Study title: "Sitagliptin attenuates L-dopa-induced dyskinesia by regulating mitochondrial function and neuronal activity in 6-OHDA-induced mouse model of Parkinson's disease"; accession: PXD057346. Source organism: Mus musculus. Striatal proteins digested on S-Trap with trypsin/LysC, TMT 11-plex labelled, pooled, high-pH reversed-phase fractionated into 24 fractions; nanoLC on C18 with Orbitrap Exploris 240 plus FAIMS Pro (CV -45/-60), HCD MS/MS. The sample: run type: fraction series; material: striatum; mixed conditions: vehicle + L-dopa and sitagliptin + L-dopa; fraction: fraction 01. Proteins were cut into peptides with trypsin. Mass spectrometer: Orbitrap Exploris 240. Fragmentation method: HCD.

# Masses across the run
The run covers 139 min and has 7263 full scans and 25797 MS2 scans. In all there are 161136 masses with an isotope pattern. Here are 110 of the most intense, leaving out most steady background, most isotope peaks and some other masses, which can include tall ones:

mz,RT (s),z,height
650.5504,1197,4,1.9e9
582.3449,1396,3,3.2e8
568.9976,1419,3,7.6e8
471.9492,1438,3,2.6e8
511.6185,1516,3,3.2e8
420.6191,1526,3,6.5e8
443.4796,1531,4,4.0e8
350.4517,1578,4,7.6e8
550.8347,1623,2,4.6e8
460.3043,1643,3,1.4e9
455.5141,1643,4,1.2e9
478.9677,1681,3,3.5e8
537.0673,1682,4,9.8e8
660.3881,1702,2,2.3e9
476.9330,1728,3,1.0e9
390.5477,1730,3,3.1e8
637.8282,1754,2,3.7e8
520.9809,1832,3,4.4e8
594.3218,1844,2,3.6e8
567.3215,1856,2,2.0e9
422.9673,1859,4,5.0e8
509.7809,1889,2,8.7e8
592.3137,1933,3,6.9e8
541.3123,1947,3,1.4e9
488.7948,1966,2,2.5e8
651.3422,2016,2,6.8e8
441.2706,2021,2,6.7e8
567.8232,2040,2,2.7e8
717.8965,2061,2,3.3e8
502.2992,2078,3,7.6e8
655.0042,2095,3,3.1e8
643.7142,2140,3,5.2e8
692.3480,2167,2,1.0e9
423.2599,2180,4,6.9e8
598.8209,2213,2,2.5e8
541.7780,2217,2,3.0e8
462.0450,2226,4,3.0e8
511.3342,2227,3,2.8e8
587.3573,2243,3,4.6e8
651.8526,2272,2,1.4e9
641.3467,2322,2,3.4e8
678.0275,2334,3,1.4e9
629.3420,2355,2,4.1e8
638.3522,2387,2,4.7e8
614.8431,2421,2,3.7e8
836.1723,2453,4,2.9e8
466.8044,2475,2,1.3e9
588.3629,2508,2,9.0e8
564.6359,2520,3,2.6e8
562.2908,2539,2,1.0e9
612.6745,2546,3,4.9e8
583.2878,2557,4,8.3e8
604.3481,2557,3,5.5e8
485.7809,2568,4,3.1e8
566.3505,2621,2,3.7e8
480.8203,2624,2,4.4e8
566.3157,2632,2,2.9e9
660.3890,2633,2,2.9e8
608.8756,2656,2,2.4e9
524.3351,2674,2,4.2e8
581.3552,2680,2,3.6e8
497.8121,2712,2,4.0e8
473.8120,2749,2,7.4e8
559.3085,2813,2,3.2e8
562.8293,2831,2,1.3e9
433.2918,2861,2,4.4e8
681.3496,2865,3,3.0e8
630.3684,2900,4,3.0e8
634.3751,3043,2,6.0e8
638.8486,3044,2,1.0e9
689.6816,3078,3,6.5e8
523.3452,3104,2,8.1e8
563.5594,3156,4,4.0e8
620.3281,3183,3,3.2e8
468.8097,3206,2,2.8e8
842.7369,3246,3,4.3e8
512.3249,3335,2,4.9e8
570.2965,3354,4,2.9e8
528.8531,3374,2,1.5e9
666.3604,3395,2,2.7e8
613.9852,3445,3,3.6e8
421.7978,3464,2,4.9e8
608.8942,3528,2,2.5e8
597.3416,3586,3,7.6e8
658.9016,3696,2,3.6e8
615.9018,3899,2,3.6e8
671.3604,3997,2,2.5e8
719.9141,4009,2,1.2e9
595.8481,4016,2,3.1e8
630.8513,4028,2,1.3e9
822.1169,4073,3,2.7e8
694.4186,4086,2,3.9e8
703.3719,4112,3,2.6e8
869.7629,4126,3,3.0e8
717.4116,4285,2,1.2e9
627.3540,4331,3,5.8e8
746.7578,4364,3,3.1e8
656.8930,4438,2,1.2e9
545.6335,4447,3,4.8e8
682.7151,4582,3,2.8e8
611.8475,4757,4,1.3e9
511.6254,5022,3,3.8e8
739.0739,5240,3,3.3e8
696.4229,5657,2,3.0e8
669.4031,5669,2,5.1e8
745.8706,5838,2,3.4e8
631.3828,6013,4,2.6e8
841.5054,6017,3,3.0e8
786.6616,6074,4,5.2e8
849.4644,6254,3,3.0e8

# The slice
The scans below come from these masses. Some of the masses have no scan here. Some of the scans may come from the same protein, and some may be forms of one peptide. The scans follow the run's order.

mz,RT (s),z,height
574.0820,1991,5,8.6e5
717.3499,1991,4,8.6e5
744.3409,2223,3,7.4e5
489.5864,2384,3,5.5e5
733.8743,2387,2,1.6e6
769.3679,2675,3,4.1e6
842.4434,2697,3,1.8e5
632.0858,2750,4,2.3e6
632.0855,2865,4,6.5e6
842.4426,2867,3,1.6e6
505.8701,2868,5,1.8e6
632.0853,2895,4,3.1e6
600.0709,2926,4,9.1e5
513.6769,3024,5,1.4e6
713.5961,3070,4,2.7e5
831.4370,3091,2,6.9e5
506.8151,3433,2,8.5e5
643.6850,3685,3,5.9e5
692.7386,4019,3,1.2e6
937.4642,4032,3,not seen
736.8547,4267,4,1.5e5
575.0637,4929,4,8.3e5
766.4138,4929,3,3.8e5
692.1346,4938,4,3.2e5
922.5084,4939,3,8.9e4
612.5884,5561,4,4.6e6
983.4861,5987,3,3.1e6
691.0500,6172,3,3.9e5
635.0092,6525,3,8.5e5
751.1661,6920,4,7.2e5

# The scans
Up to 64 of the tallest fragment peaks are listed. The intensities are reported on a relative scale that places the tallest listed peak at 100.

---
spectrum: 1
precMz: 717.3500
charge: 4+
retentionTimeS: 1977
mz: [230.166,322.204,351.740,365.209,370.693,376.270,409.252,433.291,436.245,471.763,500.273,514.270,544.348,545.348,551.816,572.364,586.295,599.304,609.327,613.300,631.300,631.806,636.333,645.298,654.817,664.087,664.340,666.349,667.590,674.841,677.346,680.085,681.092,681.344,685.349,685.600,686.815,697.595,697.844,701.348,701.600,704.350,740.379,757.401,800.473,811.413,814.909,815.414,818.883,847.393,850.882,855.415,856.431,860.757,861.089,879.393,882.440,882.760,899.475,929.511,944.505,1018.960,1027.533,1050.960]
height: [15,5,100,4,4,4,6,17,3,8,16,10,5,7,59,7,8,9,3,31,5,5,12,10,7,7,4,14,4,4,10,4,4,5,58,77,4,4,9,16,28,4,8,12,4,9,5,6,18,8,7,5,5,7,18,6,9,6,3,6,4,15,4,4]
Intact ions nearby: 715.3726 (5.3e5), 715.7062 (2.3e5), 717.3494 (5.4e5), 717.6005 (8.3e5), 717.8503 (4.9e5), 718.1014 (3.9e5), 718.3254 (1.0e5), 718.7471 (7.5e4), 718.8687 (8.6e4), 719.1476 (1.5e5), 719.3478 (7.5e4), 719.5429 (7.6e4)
Rank 1: (tmt)-NQREAAQM(ox)DM(ox)VNDGVEDLRGK(tmt) 0.99
Protein: Glutathione S-transferase P 1 (Gstp1, P19157)
Peaks accounted for: 230.166 whole tag; 351.740 y4^2; 370.693 b4-NH3^2; 376.270 y1; 409.252 y5^2; 433.291 y2; 514.270 b7^2; 551.816 y8^2; 572.364 y3-NH3; 609.327 y9^2; 645.298 b9^2; 666.349 y10^2; 701.348 precursor-CH4SO^4; 701.600 precursor-CH4SO^4 13C; 740.379 b4-NH3; 757.401 b4; 800.473 y5-NH3; 811.413 b5-NH3; 899.475 b6; 929.511 y6-NH3; 1027.533 b7

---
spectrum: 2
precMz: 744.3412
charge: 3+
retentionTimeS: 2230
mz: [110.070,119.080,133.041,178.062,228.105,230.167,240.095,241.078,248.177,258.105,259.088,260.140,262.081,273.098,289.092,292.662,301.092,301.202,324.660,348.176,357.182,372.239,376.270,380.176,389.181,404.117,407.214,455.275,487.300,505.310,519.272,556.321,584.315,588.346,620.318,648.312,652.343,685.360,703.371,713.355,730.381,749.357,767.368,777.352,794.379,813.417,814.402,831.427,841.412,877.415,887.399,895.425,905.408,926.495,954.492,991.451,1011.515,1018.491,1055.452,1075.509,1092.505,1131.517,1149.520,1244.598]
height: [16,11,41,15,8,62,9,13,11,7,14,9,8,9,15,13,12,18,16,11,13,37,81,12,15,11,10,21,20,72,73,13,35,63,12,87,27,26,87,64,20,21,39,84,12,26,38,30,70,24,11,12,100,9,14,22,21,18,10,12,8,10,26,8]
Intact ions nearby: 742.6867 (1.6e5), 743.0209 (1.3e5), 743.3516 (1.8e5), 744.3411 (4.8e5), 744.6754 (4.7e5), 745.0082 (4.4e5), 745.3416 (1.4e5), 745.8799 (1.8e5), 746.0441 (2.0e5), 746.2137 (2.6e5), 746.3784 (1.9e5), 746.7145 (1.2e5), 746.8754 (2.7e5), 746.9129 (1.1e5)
Rank 1: (tmt)-AAM(ox)EEQLGTC(cam)QDM(ox)EK(tmt) 0.99
Protein: Adenomatous polyposis coli protein (Apc, Q61315)
Peaks accounted for: 133.041 C(cam) immonium; 230.167 whole tag; 240.095 EQ-H2O internal; 241.078 EE-H2O internal; 258.105 EQ internal; 259.088 EE internal; 262.081 TC(cam) internal; 289.092 C(cam)Q internal; 301.202 b1; 372.239 b2; 376.270 y1; 404.117 C(cam)QD internal; 455.275 b3-CH4SO; 487.300 y2-H2O; 505.310 y2; 519.272 b3; 584.315 b4-CH4SO; 588.346 y3-CH4SO; 620.318 a4; 648.312 b4; 652.343 y3; 703.371 y4-CH4SO; 713.355 b5-CH4SO; 749.357 y4-H2O; 767.368 y4; 777.352 b5; 831.427 y5-CH4SO; 841.412 b6-CH4SO; 877.415 y5-H2O; 887.399 b6-H2O; 895.425 y5; 905.408 b6; 954.492 b7-CH4SO; 991.451 y6-CH4SO; 1011.515 b8-CH4SO; 1018.491 b7; 1055.452 y6; 1075.509 b8; 1092.505 y7-CH4SO; 1149.520 y8-CH4SO

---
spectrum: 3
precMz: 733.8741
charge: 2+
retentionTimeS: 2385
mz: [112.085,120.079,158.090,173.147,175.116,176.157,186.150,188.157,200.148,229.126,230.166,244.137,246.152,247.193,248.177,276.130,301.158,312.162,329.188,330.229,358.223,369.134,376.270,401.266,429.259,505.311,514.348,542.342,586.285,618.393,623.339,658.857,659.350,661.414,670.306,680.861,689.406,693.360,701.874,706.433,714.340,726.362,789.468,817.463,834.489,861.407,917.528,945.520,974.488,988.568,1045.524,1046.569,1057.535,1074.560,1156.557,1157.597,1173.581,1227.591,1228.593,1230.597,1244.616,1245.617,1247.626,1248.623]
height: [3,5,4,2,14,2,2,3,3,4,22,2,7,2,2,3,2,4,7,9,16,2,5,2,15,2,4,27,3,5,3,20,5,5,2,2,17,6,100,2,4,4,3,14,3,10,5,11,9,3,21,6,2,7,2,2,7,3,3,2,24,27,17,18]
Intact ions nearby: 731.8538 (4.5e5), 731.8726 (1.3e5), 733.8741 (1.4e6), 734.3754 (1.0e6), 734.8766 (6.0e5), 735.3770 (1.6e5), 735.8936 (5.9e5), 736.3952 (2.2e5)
Rank 1: (tmt)-QALFQQEM(ox)AR 0.99
Protein: Transmembrane prolyl 4-hydroxylase (P4htm, Q8BG58)
Peaks accounted for: 112.085 R-NH3 immonium; 120.079 F immonium; 158.090 y1-NH3; 175.116 y1; 229.126 y2-NH3; 230.166 whole tag; 246.152 y2; 329.188 y3-CH4SO; 330.229 a1; 358.223 b1; 401.266 a2; 429.259 b2; 514.348 a3; 542.342 b3; 586.285 y5-CH4SO; 661.414 a4; 689.406 b4; 701.874 precursor-CH4SO^2; 714.340 y6-CH4SO; 789.468 a5; 817.463 b5; 861.407 y7-CH4SO; 917.528 a6; 945.520 b6; 974.488 y8-CH4SO; 1045.524 y9-CH4SO; 1046.569 a7; 1057.535 b7-NH3; 1074.560 b7; 1157.597 b8-CH4SO

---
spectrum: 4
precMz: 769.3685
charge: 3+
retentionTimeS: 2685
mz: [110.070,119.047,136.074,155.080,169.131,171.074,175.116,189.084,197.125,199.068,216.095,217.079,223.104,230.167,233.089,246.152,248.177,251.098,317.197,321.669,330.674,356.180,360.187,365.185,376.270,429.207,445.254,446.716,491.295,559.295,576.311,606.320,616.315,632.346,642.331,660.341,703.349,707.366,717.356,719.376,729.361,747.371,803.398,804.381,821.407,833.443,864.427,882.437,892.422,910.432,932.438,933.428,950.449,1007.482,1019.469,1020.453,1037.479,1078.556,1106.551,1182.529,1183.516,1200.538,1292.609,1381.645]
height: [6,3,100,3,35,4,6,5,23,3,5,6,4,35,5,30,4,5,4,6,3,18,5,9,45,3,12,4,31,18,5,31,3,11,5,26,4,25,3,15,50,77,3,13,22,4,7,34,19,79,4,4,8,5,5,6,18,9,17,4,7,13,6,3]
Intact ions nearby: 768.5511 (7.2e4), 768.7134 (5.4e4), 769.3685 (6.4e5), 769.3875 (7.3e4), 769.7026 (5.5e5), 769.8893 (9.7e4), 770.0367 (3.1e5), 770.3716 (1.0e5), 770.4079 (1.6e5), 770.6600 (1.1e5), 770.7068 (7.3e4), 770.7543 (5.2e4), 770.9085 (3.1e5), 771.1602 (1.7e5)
Rank 1: (tmt)-SQNTSYPVYSENTDDK(tmt) 0.99
Protein: Adenomatous polyposis coli protein (Apc, Q61315)
Peaks accounted for: 136.074 Y immonium; 169.131 PV-CO internal; 171.074 TS-H2O internal; 189.084 TS internal; 197.125 PV internal; 199.068 SE-H2O internal; 216.095 NT internal; 217.079 SE internal; 223.104 SY-CO internal; 230.167 whole tag; 233.089 SY-H2O internal; 246.152 y2^2; 251.098 SY internal; 317.197 b1; 360.187 YPV internal; 376.270 y1; 445.254 b2; 491.295 y2; 559.295 b3; 606.320 y3; 632.346 a4; 642.331 b4-H2O; 660.341 b4; 707.366 y4; 719.376 a5; 729.361 b5-H2O; 747.371 b5; 803.398 y5-H2O; 804.381 y5-NH3; 821.407 y5; 882.437 a6; 892.422 b6-H2O; 910.432 b6; 932.438 y6-H2O; 933.428 y6-NH3; 950.449 y6; 1007.482 b7; 1019.469 y7-H2O; 1020.453 y7-NH3; 1037.479 y7; 1078.556 a8; 1106.551 b8; 1182.529 y8-H2O; 1183.516 y8-NH3; 1200.538 y8

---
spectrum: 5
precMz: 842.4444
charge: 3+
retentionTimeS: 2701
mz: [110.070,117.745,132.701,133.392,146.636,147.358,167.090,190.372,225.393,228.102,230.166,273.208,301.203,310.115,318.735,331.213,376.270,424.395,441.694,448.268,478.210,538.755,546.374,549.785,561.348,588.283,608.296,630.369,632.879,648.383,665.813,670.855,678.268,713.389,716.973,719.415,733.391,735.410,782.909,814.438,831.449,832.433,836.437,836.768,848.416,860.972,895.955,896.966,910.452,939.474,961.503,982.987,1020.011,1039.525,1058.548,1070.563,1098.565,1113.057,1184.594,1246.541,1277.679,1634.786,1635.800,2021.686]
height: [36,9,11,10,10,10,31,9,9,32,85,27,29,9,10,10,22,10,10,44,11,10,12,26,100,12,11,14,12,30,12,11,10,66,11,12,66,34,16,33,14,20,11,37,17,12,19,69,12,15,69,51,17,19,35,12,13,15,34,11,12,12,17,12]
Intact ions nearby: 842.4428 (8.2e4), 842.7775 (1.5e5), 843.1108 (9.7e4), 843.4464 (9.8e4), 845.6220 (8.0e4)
Rank 1: (tmt)-AFLSSPEHVNRPIN(deam)GN(deam)GK(tmt)Q 0.65; alternatively (tmt)-AFLSSPEHVNRPIN(deam)GNGK(tmt)Q(deam) 0.30
The fragments leave the site open.
Protein: Glutathione S-transferase P 1 (Gstp1, P19157) (or a close relative)
Peaks accounted for under the best match: 110.070 H immonium; 230.166 whole tag; 273.208 a1; 301.203 b1; 448.268 b2; 549.785 b8^2; 561.348 y3; 630.369 b4-H2O; 648.383 b4; 733.391 y5; 735.410 b5; 782.909 y12^2; 836.437 precursor-H2O^3; 836.768 precursor-NH3^3; 848.416 y6; 895.955 y14^2; 896.966 b14^2; 939.474 y15^2; 961.503 b7; 982.987 b16^2; 1039.525 y17^2; 1058.548 y8; 1070.563 a8; 1098.565 b8; 1113.057 y18^2

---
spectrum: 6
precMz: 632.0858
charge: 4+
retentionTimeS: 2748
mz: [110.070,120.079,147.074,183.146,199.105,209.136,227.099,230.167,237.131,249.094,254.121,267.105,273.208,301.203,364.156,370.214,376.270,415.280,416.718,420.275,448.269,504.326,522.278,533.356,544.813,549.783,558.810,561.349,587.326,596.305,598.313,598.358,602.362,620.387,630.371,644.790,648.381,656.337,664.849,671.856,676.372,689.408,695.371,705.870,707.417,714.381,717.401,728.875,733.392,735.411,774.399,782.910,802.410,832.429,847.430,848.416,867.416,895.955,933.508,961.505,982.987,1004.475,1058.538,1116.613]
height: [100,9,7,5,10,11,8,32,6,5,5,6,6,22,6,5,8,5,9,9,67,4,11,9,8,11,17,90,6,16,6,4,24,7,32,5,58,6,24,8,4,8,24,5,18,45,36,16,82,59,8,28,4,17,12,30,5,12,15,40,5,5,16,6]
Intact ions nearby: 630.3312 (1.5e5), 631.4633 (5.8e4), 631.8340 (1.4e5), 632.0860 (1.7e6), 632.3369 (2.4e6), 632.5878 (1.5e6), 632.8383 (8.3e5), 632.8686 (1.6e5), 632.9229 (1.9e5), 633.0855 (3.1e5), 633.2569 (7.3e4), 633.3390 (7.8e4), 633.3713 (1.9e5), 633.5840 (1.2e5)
Rank 1: (tmt)-AFLSSPEHVNRPIN(deam)GN(deam)GK(tmt)Q 0.95
Protein: Glutathione S-transferase P 1 (Gstp1, P19157) (or a close relative)
Peaks accounted for: 110.070 H immonium; 120.079 F immonium; 147.074 y1; 199.105 PE-CO internal; 209.136 HV-CO internal; 227.099 PE internal; 230.167 whole tag; 237.131 HV internal; 249.094 EH-H2O internal; 267.105 EH internal; 273.208 a1; 301.203 b1; 364.156 PEH internal; 370.214 VNR internal; 415.280 GK(tmt) internal; 420.275 a2; 448.269 b2; 504.326 y2; 522.278 b12^3; 533.356 a3; 549.783 b8^2; 561.349 b3; 587.326 GN(deam)GK(tmt) internal; 598.313 b14^3; 620.387 a4; 630.371 b4-H2O; 648.381 b4; 656.337 b10^2; 664.849 y10^2; 676.372 y4; 705.870 y11-NH3^2; 707.417 a5; 714.381 y11^2; 717.401 b5-H2O; 733.392 y5; 735.411 b5; 774.399 b12-NH3^2; 782.910 b12^2; 847.430 y13^2; 848.416 y6; 895.955 y14^2; 933.508 a7; 961.505 b7; 982.987 b16^2

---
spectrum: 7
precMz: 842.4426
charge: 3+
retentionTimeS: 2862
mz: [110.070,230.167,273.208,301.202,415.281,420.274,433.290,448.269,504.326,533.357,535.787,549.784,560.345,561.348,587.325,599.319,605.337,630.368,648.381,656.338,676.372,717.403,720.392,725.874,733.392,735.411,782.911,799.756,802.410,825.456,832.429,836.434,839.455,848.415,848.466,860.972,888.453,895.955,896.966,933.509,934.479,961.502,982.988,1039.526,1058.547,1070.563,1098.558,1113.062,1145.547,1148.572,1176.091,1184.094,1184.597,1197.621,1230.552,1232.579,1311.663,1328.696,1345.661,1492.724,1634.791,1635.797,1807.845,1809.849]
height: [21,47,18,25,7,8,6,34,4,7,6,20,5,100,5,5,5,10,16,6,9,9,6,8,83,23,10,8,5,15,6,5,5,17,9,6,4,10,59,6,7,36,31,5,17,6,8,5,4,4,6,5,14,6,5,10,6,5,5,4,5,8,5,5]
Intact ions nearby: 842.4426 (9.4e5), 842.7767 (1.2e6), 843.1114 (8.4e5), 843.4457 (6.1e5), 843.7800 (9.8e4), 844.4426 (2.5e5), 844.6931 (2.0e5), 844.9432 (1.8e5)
The same neutral mass as scan 6, in a different charge state, but 2 min later. The peaks in common include that scan's b10^2, b12^2, b16^2, y2, y4, y5, y6 and y14^2.
Rank 1: (tmt)-AFLSSPEHVNRPIN(deam)GN(deam)GK(tmt)Q 0.98
Protein: Glutathione S-transferase P 1 (Gstp1, P19157) (or a close relative)
Peaks accounted for: 110.070 H immonium; 230.167 whole tag; 273.208 a1; 301.202 b1; 415.281 GK(tmt) internal; 420.274 a2; 448.269 b2; 504.326 y2; 533.357 a3; 549.784 b8^2; 561.348 y3; 587.325 GN(deam)GK(tmt) internal; 599.319 b9^2; 630.368 b4-H2O; 648.381 b4; 656.338 b10^2; 676.372 y4; 717.403 b5-H2O; 725.874 b11-NH3^2; 733.392 y5; 735.411 b5; 782.911 b12^2; 836.434 precursor-H2O^3; 839.455 b13^2; 848.415 y6; 888.453 b14-NH3^2; 895.955 y14^2; 896.966 b14^2; 933.509 a7; 961.502 b7; 982.988 b16^2; 1039.526 y17^2; 1058.547 y8; 1070.563 a8; 1098.558 b8; 1113.062 y18^2; 1197.621 y9-NH3; 1311.663 y10-NH3; 1328.696 y10

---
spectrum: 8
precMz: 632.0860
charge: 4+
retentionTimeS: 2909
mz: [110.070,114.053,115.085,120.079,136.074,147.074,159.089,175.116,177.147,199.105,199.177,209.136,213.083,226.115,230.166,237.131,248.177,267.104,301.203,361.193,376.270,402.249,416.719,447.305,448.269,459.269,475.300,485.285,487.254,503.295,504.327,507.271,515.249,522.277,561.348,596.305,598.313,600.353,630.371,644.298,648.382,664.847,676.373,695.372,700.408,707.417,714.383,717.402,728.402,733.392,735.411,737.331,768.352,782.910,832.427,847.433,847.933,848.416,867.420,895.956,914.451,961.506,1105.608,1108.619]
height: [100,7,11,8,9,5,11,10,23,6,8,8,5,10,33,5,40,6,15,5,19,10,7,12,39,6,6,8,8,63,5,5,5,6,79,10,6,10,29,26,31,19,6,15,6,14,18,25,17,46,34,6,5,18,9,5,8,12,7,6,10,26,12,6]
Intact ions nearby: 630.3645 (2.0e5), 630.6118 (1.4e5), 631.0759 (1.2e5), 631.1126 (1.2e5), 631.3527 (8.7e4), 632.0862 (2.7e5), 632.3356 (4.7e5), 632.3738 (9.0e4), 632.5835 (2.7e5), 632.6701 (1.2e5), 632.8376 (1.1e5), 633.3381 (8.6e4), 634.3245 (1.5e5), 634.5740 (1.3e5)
Same precursor as scan 6, but 3 min later. Recurring here: that scan's y2, y4, y5, y6, y10^2, y11^2, y13^2 and y14^2.
Rank 1: (tmt)-AFLSSPEHVNRPIN(deam)GN(deam)GK(tmt)Q 0.85; alternatively (tmt)-AFLSSPEHVN(deam)RPINGN(deam)GK(tmt)Q 0.10
The fragments leave the site open.
Protein: Glutathione S-transferase P 1 (Gstp1, P19157) (or a close relative)
Peaks accounted for under the best match: 110.070 H immonium; 120.079 F immonium; 147.074 y1; 209.136 HV-CO internal; 230.166 whole tag; 237.131 HV internal; 267.104 EH internal; 301.203 b1; 448.269 b2; 504.327 y2; 507.271 HVNR internal; 522.277 b12^3; 561.348 y3; 598.313 b14^3; 630.371 b4-H2O; 648.382 b4; 664.847 y10^2; 676.373 y4; 707.417 a5; 714.383 y11^2; 717.402 b5-H2O; 733.392 y5; 735.411 b5; 782.910 b12^2; 847.433 y13^2; 847.933 y13^2 13C; 848.416 y6; 895.956 y14^2; 961.506 b7

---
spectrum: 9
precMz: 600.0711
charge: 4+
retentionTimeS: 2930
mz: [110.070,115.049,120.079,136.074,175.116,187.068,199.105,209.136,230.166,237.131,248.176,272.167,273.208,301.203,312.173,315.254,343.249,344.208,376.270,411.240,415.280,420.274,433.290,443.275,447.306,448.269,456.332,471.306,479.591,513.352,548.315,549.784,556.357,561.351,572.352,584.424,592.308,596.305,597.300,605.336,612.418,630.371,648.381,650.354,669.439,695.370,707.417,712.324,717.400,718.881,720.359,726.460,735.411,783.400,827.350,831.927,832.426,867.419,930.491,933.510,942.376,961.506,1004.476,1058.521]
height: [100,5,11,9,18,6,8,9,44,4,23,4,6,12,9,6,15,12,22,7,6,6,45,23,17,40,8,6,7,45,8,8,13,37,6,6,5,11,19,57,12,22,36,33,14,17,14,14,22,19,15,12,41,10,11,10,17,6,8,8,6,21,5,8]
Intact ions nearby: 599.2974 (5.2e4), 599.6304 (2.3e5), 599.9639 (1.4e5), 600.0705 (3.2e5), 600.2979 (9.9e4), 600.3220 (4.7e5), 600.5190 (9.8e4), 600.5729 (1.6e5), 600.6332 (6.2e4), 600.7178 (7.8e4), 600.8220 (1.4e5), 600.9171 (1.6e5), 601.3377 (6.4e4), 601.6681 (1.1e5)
Against scan 7, this peptide measures about 128.05 Da lighter. Recurring here: that scan's b1, b2, b4, b5, b7 and b8^2. Moved by the same mass: scan 7's y2 to 376.270 (y1 here), y3 to 433.290 (y2 here), y4 to 548.315 (y3 here), y5 to 605.336 (y4 here), y6 to 720.359 (y5 here).
Rank 1: (tmt)-AFLSSPEHVNRPIN(deam)GN(deam)GK(tmt) 0.99
Protein: Glutathione S-transferase P 1 (Gstp1, P19157) (or a close relative)
Peaks accounted for: 110.070 H immonium; 120.079 F immonium; 209.136 HV-CO internal; 230.166 whole tag; 237.131 HV internal; 273.208 a1; 301.203 b1; 376.270 y1; 415.280 y2-H2O; 420.274 a2; 433.290 y2; 448.269 b2; 479.591 y11^3; 548.315 y3; 549.784 b8^2; 561.351 b3; 592.308 y9-NH3^2; 605.336 y4; 630.371 b4-H2O; 648.381 b4; 650.354 y10^2; 707.417 a5; 717.400 b5-H2O; 718.881 y11^2; 720.359 y5; 735.411 b5; 783.400 y12^2; 831.927 y13^2; 832.426 y13^2 13C; 930.491 y7; 933.510 a7; 961.506 b7

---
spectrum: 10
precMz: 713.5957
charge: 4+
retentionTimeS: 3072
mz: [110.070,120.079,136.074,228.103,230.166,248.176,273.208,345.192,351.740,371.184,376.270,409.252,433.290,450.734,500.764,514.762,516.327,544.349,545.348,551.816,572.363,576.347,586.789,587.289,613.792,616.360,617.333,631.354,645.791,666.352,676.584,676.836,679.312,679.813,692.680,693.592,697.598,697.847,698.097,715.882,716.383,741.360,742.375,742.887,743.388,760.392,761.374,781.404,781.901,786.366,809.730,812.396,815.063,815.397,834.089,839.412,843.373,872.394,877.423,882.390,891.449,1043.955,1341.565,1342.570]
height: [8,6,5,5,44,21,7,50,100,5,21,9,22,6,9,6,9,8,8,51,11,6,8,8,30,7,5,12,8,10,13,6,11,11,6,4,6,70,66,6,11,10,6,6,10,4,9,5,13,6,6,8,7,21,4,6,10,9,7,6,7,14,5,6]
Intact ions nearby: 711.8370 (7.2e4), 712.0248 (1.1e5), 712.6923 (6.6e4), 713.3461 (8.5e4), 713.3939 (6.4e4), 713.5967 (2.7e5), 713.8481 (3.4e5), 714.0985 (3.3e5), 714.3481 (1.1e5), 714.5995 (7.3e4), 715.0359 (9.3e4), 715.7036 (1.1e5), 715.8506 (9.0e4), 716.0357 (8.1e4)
Against scan 1, the neutral mass is about 15.02 Da lighter. The peaks in common include scan 1's y1, y2, y4^2, y5^2, y8^2 and y10^2.
Rank 1: (tmt)-N(deam)QREAAQM(ox)DMVNDGVEDLRGK(tmt) 0.95
Protein: Glutathione S-transferase P 1 (Gstp1, P19157)
Peaks accounted for: 230.166 whole tag; 345.192 b1; 351.740 y4^2; 371.184 b4-NH3^2; 376.270 y1; 409.252 y5^2; 433.290 y2; 450.734 b6^2; 514.762 b7^2; 551.816 y8^2; 572.363 y3-NH3; 645.791 b9^2; 666.352 y10^2; 697.598 precursor-CH4SO^4; 715.882 y11^2; 741.360 b4-NH3; 781.404 y12^2; 812.396 b5-NH3

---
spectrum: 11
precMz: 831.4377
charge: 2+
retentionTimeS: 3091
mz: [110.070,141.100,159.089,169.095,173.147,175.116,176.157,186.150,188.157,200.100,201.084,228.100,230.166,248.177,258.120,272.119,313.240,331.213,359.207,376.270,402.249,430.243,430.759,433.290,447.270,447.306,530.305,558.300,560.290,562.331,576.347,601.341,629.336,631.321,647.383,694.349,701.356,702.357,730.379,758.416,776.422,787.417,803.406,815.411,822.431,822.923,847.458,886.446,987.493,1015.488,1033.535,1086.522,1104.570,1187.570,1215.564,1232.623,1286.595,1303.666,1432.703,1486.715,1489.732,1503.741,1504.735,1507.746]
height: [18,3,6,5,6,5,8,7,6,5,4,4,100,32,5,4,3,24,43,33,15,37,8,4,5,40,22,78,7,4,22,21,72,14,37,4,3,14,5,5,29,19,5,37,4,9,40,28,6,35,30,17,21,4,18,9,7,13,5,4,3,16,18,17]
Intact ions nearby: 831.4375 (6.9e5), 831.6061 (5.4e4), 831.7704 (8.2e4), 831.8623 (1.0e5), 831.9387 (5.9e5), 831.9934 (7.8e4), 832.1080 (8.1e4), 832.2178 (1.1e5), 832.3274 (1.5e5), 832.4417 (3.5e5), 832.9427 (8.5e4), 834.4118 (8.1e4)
Rank 1: (tmt)-EAQAWAEAEAK(tmt) 0.99
Protein: MKIAA0858 protein (Lmo7, Q6ZQ32)
Peaks accounted for: 159.089 W immonium; 200.100 AQ internal; 201.084 AE internal; 230.166 whole tag; 258.120 AW internal; 272.119 AEA internal; 331.213 a1; 359.207 b1; 376.270 y1; 402.249 a2; 430.243 b2; 447.306 y2; 530.305 a3; 558.300 b3; 576.347 y3; 601.341 a4; 629.336 b4; 647.383 y4; 758.416 y5-H2O; 776.422 y5; 787.417 a5; 815.411 b5; 822.431 precursor-H2O^2; 822.923 precursor-NH3^2; 847.458 y6; 886.446 b6; 987.493 a7; 1015.488 b7; 1033.535 y7; 1086.522 b8; 1104.570 y8; 1187.570 a9; 1215.564 b9; 1232.623 y9; 1286.595 b10; 1303.666 y10

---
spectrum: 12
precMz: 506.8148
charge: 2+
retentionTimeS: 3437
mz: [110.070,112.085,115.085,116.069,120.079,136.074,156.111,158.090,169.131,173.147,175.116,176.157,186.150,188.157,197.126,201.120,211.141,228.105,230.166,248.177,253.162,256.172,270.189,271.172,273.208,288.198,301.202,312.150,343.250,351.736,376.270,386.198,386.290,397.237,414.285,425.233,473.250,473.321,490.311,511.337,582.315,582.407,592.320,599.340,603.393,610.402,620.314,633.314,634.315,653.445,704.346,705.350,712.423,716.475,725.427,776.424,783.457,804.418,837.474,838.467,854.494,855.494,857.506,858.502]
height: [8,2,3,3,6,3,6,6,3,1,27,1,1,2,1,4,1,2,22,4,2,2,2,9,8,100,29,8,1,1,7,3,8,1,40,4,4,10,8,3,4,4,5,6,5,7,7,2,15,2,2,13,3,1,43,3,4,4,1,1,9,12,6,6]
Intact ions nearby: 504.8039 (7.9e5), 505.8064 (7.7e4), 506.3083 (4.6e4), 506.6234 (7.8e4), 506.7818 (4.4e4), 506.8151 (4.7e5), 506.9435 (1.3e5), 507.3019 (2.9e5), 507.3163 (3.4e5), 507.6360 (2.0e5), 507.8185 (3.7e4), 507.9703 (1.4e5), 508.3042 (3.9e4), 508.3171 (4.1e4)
Rank 1: (tmt)-ALPVDLR 0.80; alternatively (tmt)-AIPVDLR 0.15
The sequence fits with Ile and with Leu.
Protein: Atrial natriuretic peptide receptor 2 (Npr2, Q6VVW5) (or a close relative)
Peaks accounted for under the best match: 112.085 R-NH3 immonium; 158.090 y1-NH3; 169.131 PV-CO internal; 175.116 y1; 197.126 PV internal; 211.141 LP internal; 230.166 whole tag; 270.189 y2-H2O; 271.172 y2-NH3; 273.208 a1; 288.198 y2; 301.202 b1; 312.150 PVD internal; 386.198 y3-NH3; 386.290 a2; 414.285 b2; 425.233 LPVD internal; 511.337 b3; 582.315 y5-NH3; 582.407 a4; 599.340 y5; 610.402 b4; 712.423 y6; 725.427 b5

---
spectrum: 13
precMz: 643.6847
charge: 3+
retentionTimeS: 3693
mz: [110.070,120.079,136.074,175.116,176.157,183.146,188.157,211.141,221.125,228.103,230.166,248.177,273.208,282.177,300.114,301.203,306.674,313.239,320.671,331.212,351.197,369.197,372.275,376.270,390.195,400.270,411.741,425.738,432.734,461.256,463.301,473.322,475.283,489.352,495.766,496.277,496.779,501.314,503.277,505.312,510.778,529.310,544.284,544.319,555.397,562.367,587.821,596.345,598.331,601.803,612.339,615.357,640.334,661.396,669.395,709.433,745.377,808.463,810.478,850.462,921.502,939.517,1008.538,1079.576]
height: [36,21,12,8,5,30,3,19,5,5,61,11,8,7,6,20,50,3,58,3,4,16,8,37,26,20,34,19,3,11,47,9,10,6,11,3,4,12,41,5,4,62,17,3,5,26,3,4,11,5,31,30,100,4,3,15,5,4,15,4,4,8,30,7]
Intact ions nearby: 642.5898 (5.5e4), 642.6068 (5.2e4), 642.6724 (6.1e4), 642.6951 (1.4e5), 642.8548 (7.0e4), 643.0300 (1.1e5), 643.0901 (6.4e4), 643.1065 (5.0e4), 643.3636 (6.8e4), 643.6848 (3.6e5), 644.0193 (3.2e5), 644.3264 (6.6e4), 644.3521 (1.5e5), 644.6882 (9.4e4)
Rank 1: (tmt)-C(cam)LHPLAS(-h2o)ETFVSK(tmt) 0.90
Protein: Four and a half LIM domains protein 1 (Fhl1, P97447)
Peaks accounted for: 110.070 H immonium; 120.079 F immonium; 183.146 PL-CO internal; 211.141 PL internal; 230.166 whole tag; 282.177 PLA internal; 300.114 S(-h2o)ET internal; 320.671 b3^2; 351.197 PLAS(-h2o) internal; 369.197 b4^2; 376.270 y1; 390.195 b1; 425.738 b5^2; 461.256 b6^2; 463.301 y2; 475.283 a2; 495.766 b7^2; 503.277 b2; 562.367 y3; 601.803 b9-H2O^2; 612.339 a3; 640.334 b3; 709.433 y4; 810.478 y5; 850.462 b5; 921.502 b6; 939.517 y6; 1008.538 y7; 1079.576 y8

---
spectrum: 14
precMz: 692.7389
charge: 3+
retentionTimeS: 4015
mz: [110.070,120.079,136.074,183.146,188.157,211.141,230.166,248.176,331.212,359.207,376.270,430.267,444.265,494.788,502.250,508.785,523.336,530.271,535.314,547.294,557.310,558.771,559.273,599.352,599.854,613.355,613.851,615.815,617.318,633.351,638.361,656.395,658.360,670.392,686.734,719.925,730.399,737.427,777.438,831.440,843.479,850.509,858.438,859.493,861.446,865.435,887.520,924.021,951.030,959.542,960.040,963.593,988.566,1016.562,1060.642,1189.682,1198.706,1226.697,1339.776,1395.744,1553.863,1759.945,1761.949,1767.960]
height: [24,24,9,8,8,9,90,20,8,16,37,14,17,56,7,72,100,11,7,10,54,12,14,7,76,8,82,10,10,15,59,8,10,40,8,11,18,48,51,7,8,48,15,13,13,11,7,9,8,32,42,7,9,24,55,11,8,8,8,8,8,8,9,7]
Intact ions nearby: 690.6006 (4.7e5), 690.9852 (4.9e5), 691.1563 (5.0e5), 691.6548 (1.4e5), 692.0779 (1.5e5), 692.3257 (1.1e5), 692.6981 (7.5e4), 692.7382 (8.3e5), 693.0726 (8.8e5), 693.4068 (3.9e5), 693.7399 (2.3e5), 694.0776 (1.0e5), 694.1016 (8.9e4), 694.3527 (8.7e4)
Rank 1: (tmt)-EGNK(tmt)EPILVDFK(tmt) 0.99
Protein: Protein SON (Son, Q9QX47)
Peaks accounted for: 120.079 F immonium; 183.146 PI-CO internal; 211.141 PI internal; 230.166 whole tag; 331.212 a1; 359.207 b1; 376.270 y1; 444.265 b4^2; 508.785 b5^2; 523.336 y2; 530.271 b3; 557.310 b6^2; 613.851 b7^2; 638.361 y3; 658.360 GNK(tmt)E internal; 670.392 b8^2; 686.734 precursor-H2O^3; 719.925 b9^2; 737.427 y4; 777.438 b10^2; 850.509 y5; 887.520 b4; 963.593 y6; 988.566 a5; 1016.562 b5; 1060.642 y7; 1189.682 y8; 1198.706 a7; 1226.697 b7; 1339.776 b8; 1553.863 b10
Further peaks fit a co-eluting peptide: (tmt)-VC(cam)QLLVNEQEPC(cam)K(tmt), charge 3, m/z 692.36; its peaks: 617.318 b3; 633.351 y3; 730.399 b4; 843.479 b5

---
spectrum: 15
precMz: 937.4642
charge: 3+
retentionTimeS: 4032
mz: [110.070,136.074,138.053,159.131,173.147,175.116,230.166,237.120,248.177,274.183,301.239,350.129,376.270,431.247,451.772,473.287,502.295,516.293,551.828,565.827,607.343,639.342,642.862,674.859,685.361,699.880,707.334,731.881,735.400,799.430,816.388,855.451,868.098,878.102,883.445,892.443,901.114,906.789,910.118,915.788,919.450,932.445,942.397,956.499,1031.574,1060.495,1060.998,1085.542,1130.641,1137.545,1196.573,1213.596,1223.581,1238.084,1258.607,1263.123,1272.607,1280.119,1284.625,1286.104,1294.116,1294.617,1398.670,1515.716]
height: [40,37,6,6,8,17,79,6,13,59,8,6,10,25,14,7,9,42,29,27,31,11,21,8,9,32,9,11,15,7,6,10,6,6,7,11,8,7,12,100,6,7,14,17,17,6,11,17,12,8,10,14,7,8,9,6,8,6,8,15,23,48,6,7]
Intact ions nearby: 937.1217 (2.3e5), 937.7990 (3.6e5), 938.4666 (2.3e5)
Rank 1: (tmt)-K(tmt)WEEVM(ox)ANAQETGNLVM(ox)DVR 0.90
Protein: MKIAA0858 protein (Lmo7, Q6ZQ32)
Peaks accounted for: 175.116 y1; 230.166 whole tag; 274.183 y2; 451.772 b3^2; 516.293 b4^2; 565.827 b5^2; 639.342 b6^2; 674.859 b7^2; 731.881 b8^2; 855.451 y8-CH4SO; 919.450 y8; 956.499 y9-CH4SO; 1031.574 b4; 1085.542 y10-CH4SO; 1130.641 b5; 1213.596 y11-CH4SO; 1398.670 y13-CH4SO

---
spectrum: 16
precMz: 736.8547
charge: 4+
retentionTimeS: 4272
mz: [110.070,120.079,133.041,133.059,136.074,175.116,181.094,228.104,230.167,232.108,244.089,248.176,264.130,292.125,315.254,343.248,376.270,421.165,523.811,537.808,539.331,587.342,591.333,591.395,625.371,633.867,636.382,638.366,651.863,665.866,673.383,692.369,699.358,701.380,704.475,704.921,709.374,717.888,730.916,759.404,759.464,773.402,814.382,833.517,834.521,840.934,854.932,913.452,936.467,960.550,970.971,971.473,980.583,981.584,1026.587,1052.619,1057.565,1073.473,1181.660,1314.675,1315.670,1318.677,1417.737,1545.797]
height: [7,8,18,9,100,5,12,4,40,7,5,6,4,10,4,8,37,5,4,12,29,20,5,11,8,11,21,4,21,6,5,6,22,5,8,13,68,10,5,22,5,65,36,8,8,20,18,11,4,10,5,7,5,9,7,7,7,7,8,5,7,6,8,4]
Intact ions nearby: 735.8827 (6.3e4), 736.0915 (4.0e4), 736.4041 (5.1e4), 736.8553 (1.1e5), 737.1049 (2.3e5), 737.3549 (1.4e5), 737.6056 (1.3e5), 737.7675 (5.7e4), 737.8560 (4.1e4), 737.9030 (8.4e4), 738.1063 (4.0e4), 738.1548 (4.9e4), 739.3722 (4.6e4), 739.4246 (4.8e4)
Rank 1: (tmt)-LAGQRFTAVEDQYYC(cam)VDC(cam)YK(tmt) 0.99
Protein: Four and a half LIM domains protein 1 (Fhl1, P97447)
Peaks accounted for: 120.079 F immonium; 133.041 C(cam) immonium; 136.074 Y immonium; 230.167 whole tag; 244.089 DQ internal; 264.130 QY-CO internal; 292.125 QY internal; 315.254 a1; 343.248 b1; 376.270 y1; 537.808 b8^2; 539.331 y2; 587.342 b9^2; 651.863 b10^2; 699.358 y3; 709.374 b11^2; 773.402 b12^2; 814.382 y4; 854.932 b13^2; 913.452 y5; 936.467 b14^2; 1073.473 y6; 1417.737 b11; 1545.797 b12

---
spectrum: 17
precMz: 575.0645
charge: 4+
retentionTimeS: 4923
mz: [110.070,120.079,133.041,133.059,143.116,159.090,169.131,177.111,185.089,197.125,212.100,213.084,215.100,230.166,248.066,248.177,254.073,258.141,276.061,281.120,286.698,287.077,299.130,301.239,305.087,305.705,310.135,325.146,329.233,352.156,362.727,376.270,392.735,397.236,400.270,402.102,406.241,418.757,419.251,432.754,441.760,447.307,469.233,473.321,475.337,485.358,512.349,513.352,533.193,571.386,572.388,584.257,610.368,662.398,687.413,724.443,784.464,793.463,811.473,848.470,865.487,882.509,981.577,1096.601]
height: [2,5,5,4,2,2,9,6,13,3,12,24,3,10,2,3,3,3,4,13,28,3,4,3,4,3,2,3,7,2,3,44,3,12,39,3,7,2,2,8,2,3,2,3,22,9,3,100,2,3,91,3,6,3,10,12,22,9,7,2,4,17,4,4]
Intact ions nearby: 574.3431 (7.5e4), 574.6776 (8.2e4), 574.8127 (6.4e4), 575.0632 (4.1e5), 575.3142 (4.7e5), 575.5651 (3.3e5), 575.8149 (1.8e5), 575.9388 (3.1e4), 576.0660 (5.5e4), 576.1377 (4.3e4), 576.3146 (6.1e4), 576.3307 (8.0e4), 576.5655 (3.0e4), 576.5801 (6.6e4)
Rank 1: (tmt)-VAIPNSAVDC(cam)SGLPDPVK(tmt) 0.99
Protein: Endosome/lysosome-associated apoptosis and autophagy regulator family member 2 (Elapor2, Q3UZV7)
Peaks accounted for: 133.041 C(cam) immonium; 169.131 PV-CO internal; 185.089 PD-CO internal; 197.125 PV internal; 212.100 PN internal; 213.084 PD internal; 215.100 VD internal; 230.166 whole tag; 248.066 C(cam)S internal; 258.141 SAV internal; 276.061 DC(cam) internal; 281.120 PNS-H2O internal; 286.698 y3^2; 287.077 C(cam)SG-H2O internal; 299.130 PNS internal; 301.239 a1; 305.087 C(cam)SG internal; 310.135 PDP internal; 329.233 b1; 376.270 y1; 392.735 y5^2; 400.270 b2; 469.233 PNSAV internal; 475.337 y2; 485.358 a3; 513.352 b3; 572.388 y3; 584.257 PNSAVD internal; 687.413 y4; 724.443 b5; 784.464 y5; 793.463 b6-H2O; 811.473 b6; 865.487 b7-NH3; 882.509 b7; 981.577 b8; 1096.601 b9

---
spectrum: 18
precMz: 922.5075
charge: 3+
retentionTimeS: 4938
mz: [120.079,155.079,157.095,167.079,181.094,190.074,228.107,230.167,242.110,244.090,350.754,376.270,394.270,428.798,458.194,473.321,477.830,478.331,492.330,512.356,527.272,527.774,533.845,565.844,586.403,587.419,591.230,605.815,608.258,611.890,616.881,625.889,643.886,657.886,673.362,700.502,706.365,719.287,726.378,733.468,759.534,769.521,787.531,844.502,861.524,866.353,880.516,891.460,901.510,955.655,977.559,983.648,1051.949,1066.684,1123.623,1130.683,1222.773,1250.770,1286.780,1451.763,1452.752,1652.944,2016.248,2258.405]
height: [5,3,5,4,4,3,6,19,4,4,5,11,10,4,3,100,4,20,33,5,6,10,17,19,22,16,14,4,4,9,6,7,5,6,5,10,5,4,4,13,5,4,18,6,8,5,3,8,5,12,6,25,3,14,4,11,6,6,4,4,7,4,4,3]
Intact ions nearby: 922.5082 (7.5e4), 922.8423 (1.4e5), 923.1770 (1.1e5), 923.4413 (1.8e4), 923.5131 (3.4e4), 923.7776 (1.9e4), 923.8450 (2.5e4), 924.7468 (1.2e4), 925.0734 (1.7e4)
Rank 1: (tmt)-K(tmt)LSPVM(ox)PSPGSSFDQFLPK(tmt) 0.99
Protein: MKIAA0858 protein (Lmo7, Q6ZQ32)
Peaks accounted for: 120.079 F immonium; 155.079 PG internal; 230.167 whole tag; 242.110 SPG internal; 244.090 DQ internal; 350.754 b2^2; 376.270 y1; 394.270 b3^2; 473.321 y2; 492.330 b5^2; 565.844 b6^2; 586.403 y3; 587.419 b1; 591.230 PGSSFD internal; 657.886 b8^2; 700.502 b2; 726.378 y11^2; 733.468 y4; 759.534 a3; 769.521 b3-H2O; 787.531 b3; 844.502 y5-NH3; 861.524 y5; 955.655 a5; 983.648 b5; 1066.684 b6-CH4SO; 1123.623 y7; 1130.683 b6; 1250.770 b8-CH4SO; 1451.763 y11

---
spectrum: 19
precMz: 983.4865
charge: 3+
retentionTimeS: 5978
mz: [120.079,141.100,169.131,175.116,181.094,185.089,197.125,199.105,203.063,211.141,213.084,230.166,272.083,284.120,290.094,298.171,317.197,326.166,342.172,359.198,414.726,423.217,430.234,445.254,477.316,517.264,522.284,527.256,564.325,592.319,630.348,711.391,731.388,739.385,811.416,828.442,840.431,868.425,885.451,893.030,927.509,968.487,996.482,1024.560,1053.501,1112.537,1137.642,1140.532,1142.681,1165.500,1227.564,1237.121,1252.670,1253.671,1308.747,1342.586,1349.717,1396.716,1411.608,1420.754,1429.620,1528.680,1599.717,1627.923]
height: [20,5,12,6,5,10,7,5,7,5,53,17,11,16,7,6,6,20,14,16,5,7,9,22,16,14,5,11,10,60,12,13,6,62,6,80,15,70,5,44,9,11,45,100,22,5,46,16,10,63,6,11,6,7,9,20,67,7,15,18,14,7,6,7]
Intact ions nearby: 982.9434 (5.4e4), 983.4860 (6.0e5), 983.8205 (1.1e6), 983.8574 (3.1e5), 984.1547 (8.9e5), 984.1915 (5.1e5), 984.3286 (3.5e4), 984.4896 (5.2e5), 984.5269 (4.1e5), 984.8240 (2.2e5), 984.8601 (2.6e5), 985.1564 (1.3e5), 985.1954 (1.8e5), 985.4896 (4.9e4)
Rank 1: (tmt)-SQFFEQGSSDSVAPDLPVPTLSAPSR 0.99
Protein: MKIAA0858 protein (Lmo7, Q6ZQ32)
Peaks accounted for: 120.079 F immonium; 169.131 PV-CO internal; 175.116 y1; 181.094 PT-H2O internal; 185.089 PS internal; 197.125 PV internal; 199.105 PT internal; 203.063 SD internal; 211.141 LP internal; 213.084 PD internal; 230.166 whole tag; 272.083 SSD-H2O internal; 284.120 APD internal; 290.094 SSD internal; 298.171 VPT internal; 317.197 b1; 326.166 PDL internal; 342.172 y3-NH3; 359.198 y3; 414.726 y8^2; 423.217 PDLP internal; 430.234 y4; 445.254 b2; 517.264 y5; 522.284 PDLPV internal; 564.325 a3; 592.319 b3; 630.348 y6; 711.391 a4; 731.388 y7; 739.385 b4; 811.416 y8-NH3; 828.442 y8; 840.431 a5; 868.425 b5; 927.509 y9; 968.487 a6; 996.482 b6; 1024.560 y10; 1053.501 b7; 1112.537 a8; 1137.642 y11; 1140.532 b8; 1227.564 b9; 1252.670 y12; 1253.671 y12 13C; 1342.586 b10; 1349.717 y13; 1411.608 b11-H2O; 1420.754 y14; 1429.620 b11; 1528.680 b12; 1599.717 b13

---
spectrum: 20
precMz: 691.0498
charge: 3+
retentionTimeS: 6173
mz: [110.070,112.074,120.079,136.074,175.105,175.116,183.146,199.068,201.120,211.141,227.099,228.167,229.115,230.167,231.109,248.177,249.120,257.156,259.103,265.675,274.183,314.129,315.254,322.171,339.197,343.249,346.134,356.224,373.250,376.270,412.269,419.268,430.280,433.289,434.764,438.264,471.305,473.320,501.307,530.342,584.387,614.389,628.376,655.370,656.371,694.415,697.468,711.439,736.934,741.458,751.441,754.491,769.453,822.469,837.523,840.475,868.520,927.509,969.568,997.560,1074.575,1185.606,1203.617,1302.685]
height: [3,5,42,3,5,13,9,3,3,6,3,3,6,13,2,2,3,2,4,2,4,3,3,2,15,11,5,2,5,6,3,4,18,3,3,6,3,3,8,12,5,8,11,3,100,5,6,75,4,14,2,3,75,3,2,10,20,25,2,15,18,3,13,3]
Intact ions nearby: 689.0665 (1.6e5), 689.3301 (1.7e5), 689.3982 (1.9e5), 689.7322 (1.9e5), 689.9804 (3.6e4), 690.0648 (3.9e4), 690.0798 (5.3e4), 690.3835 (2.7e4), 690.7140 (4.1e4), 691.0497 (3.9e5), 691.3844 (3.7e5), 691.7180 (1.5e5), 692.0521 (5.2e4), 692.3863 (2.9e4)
Rank 1: (tmt)-LSPEIVEFSEPLQVVR 0.99
Protein: Transmembrane prolyl 4-hydroxylase (P4htm, Q8BG58)
Peaks accounted for: 120.079 F immonium; 175.116 y1; 183.146 PL-CO internal; 201.120 VE-CO internal; 211.141 PL internal; 227.099 PE internal; 229.115 VE internal; 230.167 whole tag; 257.156 y2-NH3; 274.183 y2; 314.129 SPE internal; 315.254 a1; 339.197 PLQ internal; 343.249 b1; 356.224 y6^2; 373.250 y3; 412.269 b2-H2O; 430.280 b2; 438.264 PLQV internal; 501.307 y4; 614.389 y5; 628.376 a4; 656.371 b4; 694.415 y6-NH3; 711.439 y6; 741.458 a5; 751.441 b5-H2O; 769.453 b5; 822.469 y7-H2O; 840.475 y7; 868.520 b6; 927.509 y8; 969.568 a7; 997.560 b7; 1074.575 y9; 1185.606 y10-H2O; 1203.617 y10; 1302.685 y11

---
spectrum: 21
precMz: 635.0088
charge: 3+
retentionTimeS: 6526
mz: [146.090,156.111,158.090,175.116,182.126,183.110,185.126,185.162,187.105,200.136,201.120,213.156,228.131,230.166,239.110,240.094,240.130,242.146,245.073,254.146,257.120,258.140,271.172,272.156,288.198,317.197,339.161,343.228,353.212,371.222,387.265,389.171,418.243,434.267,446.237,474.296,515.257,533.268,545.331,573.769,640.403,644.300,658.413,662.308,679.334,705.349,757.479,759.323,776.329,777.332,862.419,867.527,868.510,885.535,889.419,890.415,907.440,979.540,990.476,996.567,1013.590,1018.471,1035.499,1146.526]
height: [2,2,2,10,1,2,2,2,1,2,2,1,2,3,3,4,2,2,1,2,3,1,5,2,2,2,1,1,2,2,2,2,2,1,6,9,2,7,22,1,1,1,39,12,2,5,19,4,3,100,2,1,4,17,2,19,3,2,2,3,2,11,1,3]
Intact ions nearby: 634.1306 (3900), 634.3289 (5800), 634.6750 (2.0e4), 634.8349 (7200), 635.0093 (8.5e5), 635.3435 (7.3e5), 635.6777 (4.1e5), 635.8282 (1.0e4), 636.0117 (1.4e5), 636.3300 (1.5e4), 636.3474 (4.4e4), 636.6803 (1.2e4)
Rank 1: (tmt)-SESEDLQQVIASVLR 0.99
Protein: Adenomatous polyposis coli protein (Apc, Q61315)
Peaks accounted for: 158.090 y1-NH3; 175.116 y1; 185.126 IA internal; 185.162 VI-CO internal; 187.105 SV internal; 200.136 QV-CO internal; 213.156 VI internal; 228.131 QV internal; 230.166 whole tag; 240.130 ASV-H2O internal; 242.146 LQ internal; 245.073 ED internal; 254.146 IAS-H2O internal; 257.120 QQ internal; 258.140 ASV internal; 271.172 y2-NH3; 272.156 IAS internal; 288.198 y2; 317.197 b1; 371.222 VIAS internal; 387.265 y3; 418.243 a2; 434.267 y8-H2O^2; 446.237 b2; 474.296 y4; 515.257 b3-H2O; 533.268 b3; 545.331 y5; 640.403 y6-H2O; 644.300 b4-H2O; 658.413 y6; 662.308 b4; 757.479 y7; 759.323 b5-H2O; 777.332 b5; 862.419 a6; 867.527 y8-H2O; 868.510 y8-NH3; 885.535 y8; 890.415 b6; 990.476 a7; 996.567 y9-NH3; 1013.590 y9; 1018.471 b7; 1146.526 b8

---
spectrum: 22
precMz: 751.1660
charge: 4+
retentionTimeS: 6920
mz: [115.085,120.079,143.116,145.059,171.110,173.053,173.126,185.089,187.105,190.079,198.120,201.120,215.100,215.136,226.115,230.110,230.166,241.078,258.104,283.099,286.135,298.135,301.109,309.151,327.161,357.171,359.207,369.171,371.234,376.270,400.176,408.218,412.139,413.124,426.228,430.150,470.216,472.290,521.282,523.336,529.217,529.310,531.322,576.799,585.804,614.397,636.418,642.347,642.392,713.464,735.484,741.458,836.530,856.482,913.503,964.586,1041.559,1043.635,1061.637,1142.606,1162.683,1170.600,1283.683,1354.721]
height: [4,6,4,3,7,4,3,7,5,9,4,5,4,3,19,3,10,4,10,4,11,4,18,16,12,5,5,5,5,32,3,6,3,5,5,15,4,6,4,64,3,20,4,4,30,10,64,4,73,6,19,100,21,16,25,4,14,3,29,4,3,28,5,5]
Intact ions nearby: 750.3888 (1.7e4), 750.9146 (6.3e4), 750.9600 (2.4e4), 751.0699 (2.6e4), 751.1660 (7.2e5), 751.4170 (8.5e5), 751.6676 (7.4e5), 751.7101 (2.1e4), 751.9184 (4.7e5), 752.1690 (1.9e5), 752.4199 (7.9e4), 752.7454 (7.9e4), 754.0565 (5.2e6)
Rank 1: (tmt)-ELGLVDGQELAVADVTTPQTVLFK(tmt) 0.99
Protein: NEDD8-activating enzyme E1 catalytic subunit (Uba3, Q3TL72)
Peaks accounted for: 120.079 F immonium; 143.116 LG-CO internal; 145.059 DG-CO internal; 171.110 LG internal; 173.053 DG internal; 173.126 VT-CO internal; 187.105 VD-CO internal; 198.120 PQ-CO internal; 201.120 VT internal; 215.100 VD internal; 226.115 PQ internal; 230.110 QT internal; 230.166 whole tag; 258.104 QE internal; 286.135 VAD internal; 301.109 DGQ internal; 309.151 TPQ-H2O internal; 327.161 TPQ internal; 357.171 AVAD internal; 359.207 b1; 376.270 y1; 400.176 VDGQ internal; 426.228 PQTV internal; 430.150 DGQE internal; 472.290 b2; 523.336 y2; 529.310 b3; 531.322 y7^2; 614.397 a4; 636.418 y3; 642.392 b4; 713.464 a5; 735.484 y4; 741.458 b5; 836.530 y5; 856.482 b6; 913.503 b7; 964.586 y6; 1041.559 b8; 1043.635 y7-H2O; 1061.637 y7; 1142.606 a9; 1162.683 y8; 1170.600 b9; 1283.683 b10; 1354.721 b11

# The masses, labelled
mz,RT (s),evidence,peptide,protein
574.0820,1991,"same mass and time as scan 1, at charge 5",(tmt)-NQREAAQM(ox)DM(ox)VNDGVEDLRGK(tmt),Gstp1
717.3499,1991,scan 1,(tmt)-NQREAAQM(ox)DM(ox)VNDGVEDLRGK(tmt),Gstp1
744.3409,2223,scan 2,(tmt)-AAM(ox)EEQLGTC(cam)QDM(ox)EK(tmt),Apc
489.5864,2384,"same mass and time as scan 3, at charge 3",(tmt)-QALFQQEM(ox)AR,P4htm
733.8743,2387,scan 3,(tmt)-QALFQQEM(ox)AR,P4htm
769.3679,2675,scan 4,(tmt)-SQNTSYPVYSENTDDK(tmt),Apc
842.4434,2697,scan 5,(tmt)-AFLSSPEHVNRPIN(deam)GN(deam)GK(tmt)Q (site uncertain),Gstp1 (or a close relative)
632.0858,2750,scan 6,(tmt)-AFLSSPEHVNRPIN(deam)GN(deam)GK(tmt)Q,Gstp1 (or a close relative)
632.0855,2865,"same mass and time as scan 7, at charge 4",(tmt)-AFLSSPEHVNRPIN(deam)GN(deam)GK(tmt)Q,Gstp1 (or a close relative)
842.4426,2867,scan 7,(tmt)-AFLSSPEHVNRPIN(deam)GN(deam)GK(tmt)Q,Gstp1 (or a close relative)
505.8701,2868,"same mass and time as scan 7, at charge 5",(tmt)-AFLSSPEHVNRPIN(deam)GN(deam)GK(tmt)Q,Gstp1 (or a close relative)
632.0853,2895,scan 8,(tmt)-AFLSSPEHVNRPIN(deam)GN(deam)GK(tmt)Q (site uncertain),Gstp1 (or a close relative)
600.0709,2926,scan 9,(tmt)-AFLSSPEHVNRPIN(deam)GN(deam)GK(tmt),Gstp1 (or a close relative)
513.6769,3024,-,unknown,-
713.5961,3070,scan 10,(tmt)-N(deam)QREAAQM(ox)DMVNDGVEDLRGK(tmt),Gstp1
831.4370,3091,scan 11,(tmt)-EAQAWAEAEAK(tmt),Lmo7
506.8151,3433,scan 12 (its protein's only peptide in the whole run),(tmt)-ALPVDLR (I or L uncertain),Npr2 (or a close relative) (rests on one peptide)
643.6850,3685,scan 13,(tmt)-C(cam)LHPLAS(-h2o)ETFVSK(tmt),Fhl1
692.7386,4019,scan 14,(tmt)-EGNK(tmt)EPILVDFK(tmt),Son
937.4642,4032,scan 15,(tmt)-K(tmt)WEEVM(ox)ANAQETGNLVM(ox)DVR,Lmo7
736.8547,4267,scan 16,(tmt)-LAGQRFTAVEDQYYC(cam)VDC(cam)YK(tmt),Fhl1
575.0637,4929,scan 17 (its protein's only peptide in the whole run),(tmt)-VAIPNSAVDC(cam)SGLPDPVK(tmt),Elapor2 (rests on one peptide)
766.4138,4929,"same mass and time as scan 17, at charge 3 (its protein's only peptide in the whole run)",(tmt)-VAIPNSAVDC(cam)SGLPDPVK(tmt),Elapor2 (rests on one peptide)
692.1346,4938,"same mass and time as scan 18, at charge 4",(tmt)-K(tmt)LSPVM(ox)PSPGSSFDQFLPK(tmt),Lmo7
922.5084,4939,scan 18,(tmt)-K(tmt)LSPVM(ox)PSPGSSFDQFLPK(tmt),Lmo7
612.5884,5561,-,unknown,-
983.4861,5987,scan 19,(tmt)-SQFFEQGSSDSVAPDLPVPTLSAPSR,Lmo7
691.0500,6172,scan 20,(tmt)-LSPEIVEFSEPLQVVR,P4htm
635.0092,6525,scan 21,(tmt)-SESEDLQQVIASVLR,Apc
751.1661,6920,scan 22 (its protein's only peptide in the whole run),(tmt)-ELGLVDGQELAVADVTTPQTVLFK(tmt),Uba3 (rests on one peptide)

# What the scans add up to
- Scans 1, 5, 6, 7, 8, 9 and 10: 3 peptides of Glutathione S-transferase P 1 (Gstp1, P19157). These scans cover residues 83-103 and 192-210 of its 210 residues. 2 of the peptides could also come from a close relative.
- Scans 2, 4 and 21: 3 peptides of Adenomatous polyposis coli protein (Apc, Q61315). These scans cover residues 196-210, 533-547 and 1068-1083 of its 2845 residues.
- Scans 3 and 20: 2 peptides of Transmembrane prolyl 4-hydroxylase (P4htm, Q8BG58). These scans cover residues 304-319 and 468-477 of its 503 residues.
- Scans 11, 15, 18 and 19: 4 peptides of MKIAA0858 protein (Lmo7, Q6ZQ32). These scans cover residues 292-310, 1036-1055, 1130-1155 and 1295-1305 of its 1625 residues.
- Scans 13 and 16: 2 peptides of Four and a half LIM domains protein 1 (Fhl1, P97447). These scans cover residues 71-83 and 195-214 of its 280 residues.